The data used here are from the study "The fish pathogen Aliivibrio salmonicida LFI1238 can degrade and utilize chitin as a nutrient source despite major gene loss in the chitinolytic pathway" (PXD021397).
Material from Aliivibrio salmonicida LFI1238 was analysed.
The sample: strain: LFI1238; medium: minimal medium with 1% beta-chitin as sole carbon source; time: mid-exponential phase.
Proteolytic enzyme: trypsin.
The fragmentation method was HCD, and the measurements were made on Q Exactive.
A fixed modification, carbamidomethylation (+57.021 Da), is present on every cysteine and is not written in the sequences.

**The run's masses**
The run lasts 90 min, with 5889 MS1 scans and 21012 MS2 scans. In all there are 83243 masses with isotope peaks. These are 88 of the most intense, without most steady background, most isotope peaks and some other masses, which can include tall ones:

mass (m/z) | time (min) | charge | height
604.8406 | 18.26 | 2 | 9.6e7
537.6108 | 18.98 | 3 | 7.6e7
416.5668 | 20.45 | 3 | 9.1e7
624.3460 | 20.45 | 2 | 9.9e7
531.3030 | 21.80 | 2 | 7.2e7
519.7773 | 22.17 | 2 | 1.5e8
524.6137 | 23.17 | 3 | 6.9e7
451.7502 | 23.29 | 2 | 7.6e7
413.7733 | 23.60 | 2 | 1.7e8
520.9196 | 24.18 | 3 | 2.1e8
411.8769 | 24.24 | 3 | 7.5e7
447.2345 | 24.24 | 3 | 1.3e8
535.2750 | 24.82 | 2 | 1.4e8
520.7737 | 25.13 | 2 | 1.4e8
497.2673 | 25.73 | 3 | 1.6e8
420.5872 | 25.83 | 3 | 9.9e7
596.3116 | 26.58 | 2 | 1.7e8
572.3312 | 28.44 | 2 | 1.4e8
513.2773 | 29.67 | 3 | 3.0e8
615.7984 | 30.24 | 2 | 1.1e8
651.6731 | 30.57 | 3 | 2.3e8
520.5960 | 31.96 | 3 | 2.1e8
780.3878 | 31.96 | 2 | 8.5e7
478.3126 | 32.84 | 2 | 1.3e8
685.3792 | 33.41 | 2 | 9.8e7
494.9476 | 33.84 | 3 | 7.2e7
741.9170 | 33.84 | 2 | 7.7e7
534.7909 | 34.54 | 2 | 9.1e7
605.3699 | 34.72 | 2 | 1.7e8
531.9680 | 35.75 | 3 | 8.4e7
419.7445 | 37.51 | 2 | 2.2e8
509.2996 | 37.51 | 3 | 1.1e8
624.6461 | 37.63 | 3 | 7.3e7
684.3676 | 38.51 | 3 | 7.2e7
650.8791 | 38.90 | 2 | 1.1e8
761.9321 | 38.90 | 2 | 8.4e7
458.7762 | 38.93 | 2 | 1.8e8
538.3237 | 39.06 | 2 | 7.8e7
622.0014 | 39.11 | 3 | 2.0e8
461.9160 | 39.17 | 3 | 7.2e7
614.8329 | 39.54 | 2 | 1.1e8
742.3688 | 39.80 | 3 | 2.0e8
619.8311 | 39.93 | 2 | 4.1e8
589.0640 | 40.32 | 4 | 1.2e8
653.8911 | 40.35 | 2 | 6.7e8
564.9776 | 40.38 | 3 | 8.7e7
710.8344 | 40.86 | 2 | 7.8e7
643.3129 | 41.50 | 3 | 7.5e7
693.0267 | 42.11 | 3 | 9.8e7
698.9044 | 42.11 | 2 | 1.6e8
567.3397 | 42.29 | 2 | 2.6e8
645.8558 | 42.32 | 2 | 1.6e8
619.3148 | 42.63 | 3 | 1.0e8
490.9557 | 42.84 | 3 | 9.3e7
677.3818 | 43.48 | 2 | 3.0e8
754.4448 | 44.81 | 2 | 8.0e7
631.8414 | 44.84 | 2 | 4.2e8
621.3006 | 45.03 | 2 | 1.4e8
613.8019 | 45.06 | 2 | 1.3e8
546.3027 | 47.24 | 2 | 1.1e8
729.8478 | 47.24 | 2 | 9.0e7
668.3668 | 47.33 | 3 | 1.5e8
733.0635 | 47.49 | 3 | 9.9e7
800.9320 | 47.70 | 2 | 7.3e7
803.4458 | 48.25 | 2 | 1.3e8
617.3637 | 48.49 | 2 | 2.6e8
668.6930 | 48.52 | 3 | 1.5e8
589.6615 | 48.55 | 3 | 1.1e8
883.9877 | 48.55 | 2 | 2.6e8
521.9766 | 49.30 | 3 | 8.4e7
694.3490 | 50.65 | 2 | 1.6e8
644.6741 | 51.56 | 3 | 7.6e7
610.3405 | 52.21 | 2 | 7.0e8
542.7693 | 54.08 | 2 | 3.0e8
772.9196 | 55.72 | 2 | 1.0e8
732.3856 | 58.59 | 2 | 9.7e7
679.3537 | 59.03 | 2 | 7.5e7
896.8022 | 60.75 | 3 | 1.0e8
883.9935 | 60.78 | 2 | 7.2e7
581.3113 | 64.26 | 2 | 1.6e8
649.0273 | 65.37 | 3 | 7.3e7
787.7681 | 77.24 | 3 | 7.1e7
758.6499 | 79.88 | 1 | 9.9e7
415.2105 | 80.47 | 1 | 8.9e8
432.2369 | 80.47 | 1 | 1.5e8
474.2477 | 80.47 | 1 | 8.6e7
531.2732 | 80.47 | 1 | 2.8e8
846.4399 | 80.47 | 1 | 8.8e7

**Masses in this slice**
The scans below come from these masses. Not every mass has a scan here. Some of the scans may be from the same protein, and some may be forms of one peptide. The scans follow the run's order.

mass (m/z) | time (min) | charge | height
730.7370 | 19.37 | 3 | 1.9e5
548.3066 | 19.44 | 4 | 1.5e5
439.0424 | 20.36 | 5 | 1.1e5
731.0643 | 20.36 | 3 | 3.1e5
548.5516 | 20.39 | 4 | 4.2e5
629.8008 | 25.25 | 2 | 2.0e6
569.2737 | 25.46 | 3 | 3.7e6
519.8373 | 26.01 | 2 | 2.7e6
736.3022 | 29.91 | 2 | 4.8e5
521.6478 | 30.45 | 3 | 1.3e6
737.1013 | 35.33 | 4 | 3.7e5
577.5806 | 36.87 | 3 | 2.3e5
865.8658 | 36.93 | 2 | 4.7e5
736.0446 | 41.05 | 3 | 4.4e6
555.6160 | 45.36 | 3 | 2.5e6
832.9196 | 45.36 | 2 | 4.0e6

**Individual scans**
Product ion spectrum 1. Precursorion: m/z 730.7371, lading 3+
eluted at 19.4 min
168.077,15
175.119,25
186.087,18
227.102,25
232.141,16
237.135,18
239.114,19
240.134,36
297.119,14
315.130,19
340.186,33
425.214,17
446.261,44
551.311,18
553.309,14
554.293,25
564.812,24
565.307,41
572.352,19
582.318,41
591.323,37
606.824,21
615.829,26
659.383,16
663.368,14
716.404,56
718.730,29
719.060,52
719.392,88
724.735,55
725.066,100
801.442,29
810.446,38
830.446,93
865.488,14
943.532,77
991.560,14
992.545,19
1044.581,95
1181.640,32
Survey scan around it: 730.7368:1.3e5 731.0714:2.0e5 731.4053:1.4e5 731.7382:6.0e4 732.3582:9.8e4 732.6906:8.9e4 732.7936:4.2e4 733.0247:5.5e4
Ion assignments: 175.12 = y1 +R, 232.14 = y2 +G, 572.35 = y6, 659.38 = y7 +S, 716.40 = y8 +G, 830.45 = y9 +N, 943.53 = y10 +L, 1044.58 = y11 +T, 1181.64 = y12 +H, 591.32 = y12++, 810.45 = y16++, 186.09 = b2 +QG, 315.13 = b3 +E, 582.32 = y12-H2O++, 801.44 = y16-H2O++, 865.49 = y17-H2O++, 168.08 = b2-H2O, 297.12 = b3-H2O, 425.21 = b4-H2O, 553.31 = b5-H2O, 554.29 = b5-NH3, 991.56 = b9-H2O, 992.55 = b9-NH3, 564.81 = b10-H2O++, 565.31 = b10-NH3++, 615.83 = b11-NH3++, 724.74 = prec-H2O+++, 725.07 = prec-NH3+++, 227.10 = internal PE, 237.14 = internal VH, 239.11 = internal HT, 340.19 = internal PEL
Interpretation: QGEKKPELVHTLNGSGLAVGR
Match probability: 0.99
Other candidates: none close
From: Serine--tRNA ligase (serS, B6ENN5)

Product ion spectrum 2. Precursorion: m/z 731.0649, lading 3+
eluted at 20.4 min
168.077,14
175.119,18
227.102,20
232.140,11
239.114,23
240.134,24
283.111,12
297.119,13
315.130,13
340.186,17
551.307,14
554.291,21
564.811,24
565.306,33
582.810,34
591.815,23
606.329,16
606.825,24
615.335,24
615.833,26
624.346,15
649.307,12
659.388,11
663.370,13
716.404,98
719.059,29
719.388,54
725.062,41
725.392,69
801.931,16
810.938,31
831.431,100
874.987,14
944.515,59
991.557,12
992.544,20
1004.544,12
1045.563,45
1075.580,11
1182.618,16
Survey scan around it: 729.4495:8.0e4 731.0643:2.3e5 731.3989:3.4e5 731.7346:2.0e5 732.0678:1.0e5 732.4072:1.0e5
Compared with scan 1, the neutral mass is about 0.98 Da heavier. Shared peaks include scan 1's b3, y1, y2, y7 and y8. Shifted by that mass, divided by the ion's charge: that scan's y9 to 831.43, y10 to 944.52, y11 to 1045.56, y12 to 1182.62, y12++ to 591.82.
Ion assignments: 175.12 = y1 +R, 232.14 = y2 +G, 659.39 = y7, 716.40 = y8 +G, 831.43 = y9 +N(+0.98), 944.52 = y10 +L, 1045.56 = y11 +T, 1182.62 = y12 +H, 591.82 = y12++, 810.94 = y16++, 874.99 = y17++ +K, 315.13 = b3 +QGE, 624.35 = b11++, 582.81 = y12-H2O++, 801.93 = y16-H2O++, 168.08 = b2-H2O, 297.12 = b3-H2O, 554.29 = b5-NH3, 991.56 = b9-H2O, 992.54 = b9-NH3, 564.81 = b10-H2O++, 565.31 = b10-NH3++, 615.34 = b11-H2O++, 725.06 = prec-H2O+++, 725.39 = prec-NH3+++, 227.10 = internal PE, 239.11 = internal HT, 340.19 = internal PEL, 615.83 = b11-H2O++ iso1
Interpretation: QGEKKPELVHTLN(+0.98)GSGLAVGR
Match probability: 0.99
Other candidates: none close
From: Serine--tRNA ligase (serS, B6ENN5)

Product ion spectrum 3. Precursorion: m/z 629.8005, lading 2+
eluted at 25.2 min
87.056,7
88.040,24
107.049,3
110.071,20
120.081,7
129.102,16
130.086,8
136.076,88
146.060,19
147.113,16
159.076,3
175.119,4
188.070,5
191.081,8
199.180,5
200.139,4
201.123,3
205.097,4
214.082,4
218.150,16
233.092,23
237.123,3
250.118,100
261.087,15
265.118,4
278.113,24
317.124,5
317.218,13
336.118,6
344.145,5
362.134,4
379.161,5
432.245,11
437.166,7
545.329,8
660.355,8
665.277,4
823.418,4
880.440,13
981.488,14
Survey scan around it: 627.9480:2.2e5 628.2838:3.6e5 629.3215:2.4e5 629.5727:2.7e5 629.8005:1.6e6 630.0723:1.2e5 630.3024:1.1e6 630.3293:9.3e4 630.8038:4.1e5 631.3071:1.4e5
Ion assignments: 147.11 = y1 +K, 218.15 = y2 +A, 317.22 = y3 +V, 432.25 = y4 +D, 545.33 = y5 +I, 660.36 = y6 +D, 823.42 = y7 +Y, 880.44 = y8 +G, 981.49 = y9 +T, 278.11 = b2 +NY, 379.16 = b3 +T, 129.10 = y1-H2O, 130.09 = y1-NH3, 200.14 = y2-H2O, 201.12 = y2-NH3, 261.09 = b2-NH3, 362.13 = b3-NH3, 87.06 = a1, 250.12 = a2, 159.08 = internal TG, 237.12 = internal YT-CO, 265.12 = internal YT, 336.12 = internal GYD, 344.15 = internal DID, 437.17 = internal TGYD, 88.04 = immonium D, 136.08 = immonium Y
Interpretation: NYTGYDIDVAK
Match probability: 0.99
Other candidates: none close
From: Extracellular solute-binding protein (VSAL_I1534, B6ELB6)

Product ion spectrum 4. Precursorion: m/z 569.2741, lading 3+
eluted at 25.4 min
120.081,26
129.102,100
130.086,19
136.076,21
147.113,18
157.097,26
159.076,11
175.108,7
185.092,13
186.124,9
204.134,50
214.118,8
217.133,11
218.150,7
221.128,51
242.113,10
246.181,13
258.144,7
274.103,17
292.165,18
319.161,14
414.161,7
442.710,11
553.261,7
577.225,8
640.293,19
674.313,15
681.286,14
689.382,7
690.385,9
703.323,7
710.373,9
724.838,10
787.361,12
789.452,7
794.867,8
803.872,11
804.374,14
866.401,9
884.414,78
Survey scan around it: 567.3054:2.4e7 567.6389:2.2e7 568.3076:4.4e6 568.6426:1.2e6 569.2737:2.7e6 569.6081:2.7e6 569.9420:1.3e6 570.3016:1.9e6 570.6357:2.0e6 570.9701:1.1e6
Ion assignments: 147.11 = y1 +K, 204.13 = y2 +G, 319.16 = y3 +D, 553.26 = y5 +SF, 640.29 = y6 +S, 787.36 = y7 +F, 884.41 = y8 +P, 442.71 = y8++, 674.31 = y12++, 724.84 = y13++ +T, 803.87 = y15++ +GT, 157.10 = b2 +VG, 258.14 = b3 +T, 130.09 = y1-NH3, 186.12 = y2-H2O, 866.40 = y8-H2O, 794.87 = y15-H2O++, 129.10 = a2, 159.08 = internal GT, 274.10 = internal TGD, 292.17 = internal YK, 681.29 = internal PFSSFD, 120.08 = immonium F, 136.08 = immonium Y, 804.37 = y15++ iso1
Interpretation: VGTTGDYKPFSSFDGK
Match probability: 0.99
Other candidates: none close
From: Extracellular solute-binding protein (VSAL_I1534, B6ELB6)

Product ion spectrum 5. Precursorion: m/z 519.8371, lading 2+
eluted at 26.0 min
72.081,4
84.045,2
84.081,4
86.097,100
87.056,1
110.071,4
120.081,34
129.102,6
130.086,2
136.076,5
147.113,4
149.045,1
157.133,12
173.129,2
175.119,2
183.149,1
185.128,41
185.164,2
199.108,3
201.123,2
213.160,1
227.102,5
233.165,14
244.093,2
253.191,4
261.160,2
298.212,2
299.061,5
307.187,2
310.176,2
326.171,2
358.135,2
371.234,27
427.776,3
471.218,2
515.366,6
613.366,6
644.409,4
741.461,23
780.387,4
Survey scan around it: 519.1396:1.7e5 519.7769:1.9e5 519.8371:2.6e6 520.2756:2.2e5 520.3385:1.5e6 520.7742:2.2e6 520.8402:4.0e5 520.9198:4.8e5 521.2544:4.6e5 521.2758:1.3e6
Ion assignments: 147.11 = y1 +K, 515.37 = y4 +VLR, 644.41 = y5 +E, 741.46 = y6 +P, 371.23 = y6++, 427.78 = y7++ +I, 185.13 = b2 +IA, 298.21 = b3 +I, 129.10 = y1-H2O, 130.09 = y1-NH3, 157.13 = a2, 185.16 = internal VL-CO, 199.11 = internal PE-CO, 213.16 = internal VL, 227.10 = internal PE, 326.17 = internal PEV, 72.08 = immonium V, 84.05 = immonium E-H2O, 84.08 = immonium K-NH3, 86.10 = immonium L/I
Interpretation: IAIPEVLRK
Match probability: 0.99
Other candidates: none close
From: Serine--tRNA ligase (serS, B6ENN5)

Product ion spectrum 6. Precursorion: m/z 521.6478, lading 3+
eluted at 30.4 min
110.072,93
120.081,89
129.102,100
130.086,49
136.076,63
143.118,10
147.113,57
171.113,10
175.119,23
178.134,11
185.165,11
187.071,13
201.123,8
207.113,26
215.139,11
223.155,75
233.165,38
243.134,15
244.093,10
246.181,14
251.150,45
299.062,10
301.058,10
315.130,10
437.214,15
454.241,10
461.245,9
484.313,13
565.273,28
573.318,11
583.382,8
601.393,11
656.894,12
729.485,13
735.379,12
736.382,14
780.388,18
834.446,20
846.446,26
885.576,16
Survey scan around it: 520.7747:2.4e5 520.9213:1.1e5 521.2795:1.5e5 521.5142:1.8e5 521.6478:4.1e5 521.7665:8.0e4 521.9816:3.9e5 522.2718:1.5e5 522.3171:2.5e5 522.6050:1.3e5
Ion assignments: 147.11 = y1 +K, 246.18 = y2 +V, 601.39 = y5 +LEL, 729.49 = y6 +K, 885.58 = y8 +GV, 656.89 = y12++, 251.15 = b2 +HI, 437.21 = b4 +AD, 565.27 = b5 +Q, 735.38 = b7 +LG, 834.45 = b8 +V, 129.10 = y1-H2O, 130.09 = y1-NH3, 583.38 = y5-H2O, 223.16 = a2, 143.12 = internal LG-CO, 171.11 = internal LG, 187.07 = internal AD, 215.14 = internal LE-CO, 243.13 = internal LE, 244.09 = internal DQ, 315.13 = internal ADQ, 484.31 = internal KLEL, 110.07 = immonium H
Interpretation: HIADQLGVKLELVK
Match probability: 0.99
Other candidates: none close
From: Extracellular solute-binding protein (VSAL_I1534, B6ELB6)

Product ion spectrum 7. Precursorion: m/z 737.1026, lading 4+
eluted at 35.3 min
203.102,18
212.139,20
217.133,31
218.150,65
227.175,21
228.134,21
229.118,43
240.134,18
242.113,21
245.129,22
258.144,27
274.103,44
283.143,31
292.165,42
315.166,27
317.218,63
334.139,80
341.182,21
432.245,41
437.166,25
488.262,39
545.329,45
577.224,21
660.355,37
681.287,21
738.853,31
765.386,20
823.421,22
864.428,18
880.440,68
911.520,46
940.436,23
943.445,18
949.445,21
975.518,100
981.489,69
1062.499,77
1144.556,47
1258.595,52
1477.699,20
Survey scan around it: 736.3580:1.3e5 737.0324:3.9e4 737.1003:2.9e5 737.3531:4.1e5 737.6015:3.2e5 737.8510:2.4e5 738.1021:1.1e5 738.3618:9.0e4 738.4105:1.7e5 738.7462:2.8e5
Against scan 3, the neutral mass is about 1686.79 Da heavier. The peaks in common include scan 3's y2, y3, y4, y5, y6, y7, y8 and y9.
Ion assignments: 218.15 = y2 +AK, 317.22 = y3 +V, 432.25 = y4 +D, 545.33 = y5 +I, 660.36 = y6 +D, 823.42 = y7 +Y, 880.44 = y8 +G, 981.49 = y9 +T, 1144.56 = y10 +Y, 1258.60 = y11 +N, 940.44 = y17++, 1062.50 = y19++ +PF, 949.45 = y26+++, 258.14 = b3 +VGT, 240.13 = b3-H2O, 341.18 = b4-H2O, 203.10 = internal TT, 217.13 = internal PF-CO, 229.12 = internal DI, 245.13 = internal PF, 274.10 = internal TGD, 292.17 = internal YK, 437.17 = internal TGDY, 681.29 = internal PFSSFD
Interpretation: VGTTGDYKPFSSFDGKNYTGYDIDVAK
Match probability: 0.99
Other candidates: none close
From: Extracellular solute-binding protein (VSAL_I1534, B6ELB6)

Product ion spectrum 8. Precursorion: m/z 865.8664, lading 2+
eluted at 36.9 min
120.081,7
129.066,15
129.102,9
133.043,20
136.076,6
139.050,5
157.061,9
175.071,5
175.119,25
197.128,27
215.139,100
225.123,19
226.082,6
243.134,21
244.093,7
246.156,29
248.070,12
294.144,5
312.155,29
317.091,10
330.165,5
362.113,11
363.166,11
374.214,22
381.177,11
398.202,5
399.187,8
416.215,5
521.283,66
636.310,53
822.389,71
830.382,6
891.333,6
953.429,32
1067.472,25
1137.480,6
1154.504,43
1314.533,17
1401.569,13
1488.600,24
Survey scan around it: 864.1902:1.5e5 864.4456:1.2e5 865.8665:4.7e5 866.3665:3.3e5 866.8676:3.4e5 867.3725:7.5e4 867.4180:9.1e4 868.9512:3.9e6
Ion assignments: 175.12 = y1 +R, 246.16 = y2 +A, 374.21 = y3 +Q, 521.28 = y4 +F, 636.31 = y5 +D, 822.39 = y6 +W, 953.43 = y7 +M, 1067.47 = y8 +N, 1154.50 = y9 +S, 1314.53 = y10 +C, 1401.57 = y11 +S, 1488.60 = y12 +S, 243.13 = b2 +EI, 330.17 = b3 +S, 1137.48 = y9-NH3, 225.12 = b2-H2O, 312.16 = b3-H2O, 399.19 = b4-H2O, 891.33 = b8-H2O, 215.14 = a2, 157.06 = internal SS-H2O, 175.07 = internal SS, 248.07 = internal SC, 362.11 = internal CSN, 120.08 = immonium F, 133.04 = immonium C(cam)
Interpretation: EISSCSNMWDFQAR
Match probability: 0.99
Other candidates: none close
From: Serine--tRNA ligase (serS, B6ENN5)

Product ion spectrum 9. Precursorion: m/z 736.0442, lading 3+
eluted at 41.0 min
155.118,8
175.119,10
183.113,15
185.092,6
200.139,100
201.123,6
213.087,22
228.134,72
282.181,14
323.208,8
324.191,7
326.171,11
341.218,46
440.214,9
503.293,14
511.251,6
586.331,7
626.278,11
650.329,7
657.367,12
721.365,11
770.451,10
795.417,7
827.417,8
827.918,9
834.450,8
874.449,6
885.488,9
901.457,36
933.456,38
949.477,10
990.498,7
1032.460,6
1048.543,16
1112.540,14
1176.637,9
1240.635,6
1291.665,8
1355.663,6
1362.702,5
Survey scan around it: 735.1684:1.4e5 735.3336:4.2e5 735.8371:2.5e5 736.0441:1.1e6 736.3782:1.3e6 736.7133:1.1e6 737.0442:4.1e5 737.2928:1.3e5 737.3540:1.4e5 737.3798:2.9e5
Ion assignments: 175.12 = y1 +R, 503.29 = y5, 650.33 = y6 +M(+15.99), 721.37 = y7 +A, 834.45 = y8 +I, 949.48 = y9 +D, 1112.54 = y10 +Y, 1240.64 = y11 +K, 1355.66 = y12 +D, 827.42 = y15++ +LNA, 933.46 = y17++ +PD, 228.13 = b2 +NL, 341.22 = b3 +I, 586.33 = y6-CH4SO, 657.37 = y7-CH4SO, 770.45 = y8-CH4SO, 1048.54 = y10-CH4SO, 1176.64 = y11-CH4SO, 1291.67 = y12-CH4SO, 1362.70 = y13-CH4SO, 795.42 = y15-CH4SO++, 901.46 = y17-CH4SO++, 323.21 = b3-H2O, 324.19 = b3-NH3, 200.14 = a2, 185.09 = internal PD-CO, 213.09 = internal PD, 326.17 = internal IPD, 440.21 = internal PDLN, 511.25 = internal PDLNA, 626.28 = internal PDLNAD, 827.92 = y15++ iso1
Interpretation: NLIPDLNADKYDIAM(+15.99)GGITR
Match probability: 0.99
Other candidates: none close
From: Extracellular solute-binding protein (VSAL_I1534, B6ELB6)

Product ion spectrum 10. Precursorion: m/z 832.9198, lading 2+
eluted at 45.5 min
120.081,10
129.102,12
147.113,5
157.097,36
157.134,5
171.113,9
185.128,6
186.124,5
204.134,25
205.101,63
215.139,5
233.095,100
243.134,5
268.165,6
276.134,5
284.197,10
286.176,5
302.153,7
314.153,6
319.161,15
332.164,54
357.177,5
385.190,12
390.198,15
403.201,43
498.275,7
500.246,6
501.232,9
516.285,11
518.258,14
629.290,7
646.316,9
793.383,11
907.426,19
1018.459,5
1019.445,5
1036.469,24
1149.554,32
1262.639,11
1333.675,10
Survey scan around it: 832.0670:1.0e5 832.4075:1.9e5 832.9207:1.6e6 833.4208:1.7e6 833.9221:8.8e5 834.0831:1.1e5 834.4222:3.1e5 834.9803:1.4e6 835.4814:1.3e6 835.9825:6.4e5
Ion assignments: 147.11 = y1 +K, 204.13 = y2 +G, 319.16 = y3 +D, 390.20 = y4 +A, 518.26 = y5 +Q, 646.32 = y6 +Q, 793.38 = y7 +F, 907.43 = y8 +N, 1036.47 = y9 +E, 1149.55 = y10 +L, 1262.64 = y11 +I, 1333.68 = y12 +A, 233.10 = b2 +TM, 332.16 = b3 +V, 403.20 = b4 +A, 516.29 = b5 +I, 129.10 = y1-H2O, 186.12 = y2-H2O, 500.25 = y5-H2O, 501.23 = y5-NH3, 629.29 = y6-NH3, 1018.46 = y9-H2O, 1019.45 = y9-NH3, 314.15 = b3-H2O, 385.19 = b4-H2O, 498.28 = b5-H2O, 205.10 = a2, 157.13 = internal AI-CO, 171.11 = internal VA, 185.13 = internal AI, 215.14 = internal LE-CO, 243.13 = internal LE, 276.13 = internal FQ, 284.20 = internal VAI, 302.15 = internal MVA, 357.18 = internal LEN, 120.08 = immonium F
Interpretation: TMVAILENFQQADGK
Match probability: 0.99
Other candidates: none close
From: Serine--tRNA ligase (serS, B6ENN5)

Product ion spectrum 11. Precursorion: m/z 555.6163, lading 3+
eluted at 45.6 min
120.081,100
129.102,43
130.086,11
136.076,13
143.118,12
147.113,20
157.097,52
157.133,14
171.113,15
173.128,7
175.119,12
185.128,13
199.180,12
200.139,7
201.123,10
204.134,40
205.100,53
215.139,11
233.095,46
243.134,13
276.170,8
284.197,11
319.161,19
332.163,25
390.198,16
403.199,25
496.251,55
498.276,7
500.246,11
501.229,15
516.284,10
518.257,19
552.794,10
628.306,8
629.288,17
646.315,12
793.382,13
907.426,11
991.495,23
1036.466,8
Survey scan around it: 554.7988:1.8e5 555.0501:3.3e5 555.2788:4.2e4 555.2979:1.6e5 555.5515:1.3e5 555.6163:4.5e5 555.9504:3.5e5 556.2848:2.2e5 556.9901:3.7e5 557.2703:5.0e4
Same neutral mass as scan 10, at another charge and at about the same time. Recurring here: scan 10's y2, y3, y4, y5, y6, y7, y8 and y9.
Ion assignments: 147.11 = y1 +K, 204.13 = y2 +G, 319.16 = y3 +D, 390.20 = y4 +A, 518.26 = y5 +Q, 646.32 = y6 +Q, 793.38 = y7 +F, 907.43 = y8 +N, 1036.47 = y9 +E, 233.10 = b2 +TM, 332.16 = b3 +V, 403.20 = b4 +A, 516.28 = b5 +I, 129.10 = y1-H2O, 130.09 = y1-NH3, 500.25 = y5-H2O, 501.23 = y5-NH3, 628.31 = y6-H2O, 629.29 = y6-NH3, 498.28 = b5-H2O, 205.10 = a2, 143.12 = internal VA-CO, 157.13 = internal AI-CO, 171.11 = internal VA, 185.13 = internal AI, 215.14 = internal LE-CO, 243.13 = internal LE, 284.20 = internal VAI, 120.08 = immonium F
Interpretation: TMVAILENFQQADGK
Match probability: 0.99
Other candidates: none close
From: Serine--tRNA ligase (serS, B6ENN5)

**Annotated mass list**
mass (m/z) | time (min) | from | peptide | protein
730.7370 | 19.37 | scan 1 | QGEKKPELVHTLNGSGLAVGR | serS
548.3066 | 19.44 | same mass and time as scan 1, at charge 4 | QGEKKPELVHTLNGSGLAVGR | serS
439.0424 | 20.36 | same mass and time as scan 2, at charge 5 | QGEKKPELVHTLN(+0.98)GSGLAVGR | serS
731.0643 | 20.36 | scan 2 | QGEKKPELVHTLN(+0.98)GSGLAVGR | serS
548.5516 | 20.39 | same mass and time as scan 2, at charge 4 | QGEKKPELVHTLN(+0.98)GSGLAVGR | serS
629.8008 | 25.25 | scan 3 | NYTGYDIDVAK | Extracellular solute-binding protein (B6ELB6)
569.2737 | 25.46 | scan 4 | VGTTGDYKPFSSFDGK | Extracellular solute-binding protein (B6ELB6)
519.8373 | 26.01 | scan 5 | IAIPEVLRK | serS
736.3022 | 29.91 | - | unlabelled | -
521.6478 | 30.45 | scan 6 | HIADQLGVKLELVK | Extracellular solute-binding protein (B6ELB6)
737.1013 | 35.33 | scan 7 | VGTTGDYKPFSSFDGKNYTGYDIDVAK | Extracellular solute-binding protein (B6ELB6)
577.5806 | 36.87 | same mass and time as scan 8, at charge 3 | EISSCSNMWDFQAR | serS
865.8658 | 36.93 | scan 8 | EISSCSNMWDFQAR | serS
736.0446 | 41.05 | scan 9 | NLIPDLNADKYDIAM(+15.99)GGITR | Extracellular solute-binding protein (B6ELB6)
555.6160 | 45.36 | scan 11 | TMVAILENFQQADGK | serS
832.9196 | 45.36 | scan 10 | TMVAILENFQQADGK | serS

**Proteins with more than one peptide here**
- Scans 1, 2, 5, 8, 10 and 11: 4 peptides of Serine--tRNA ligase (serS, B6ENN5). These scans cover residues 360-373 and 382-426 of its 435 residues.
- Scans 3, 4, 6, 7 and 9: 5 peptides of Extracellular solute-binding protein (VSAL_I1534, B6ELB6). These scans cover residues 34-74 and 79-98 of its 253 residues.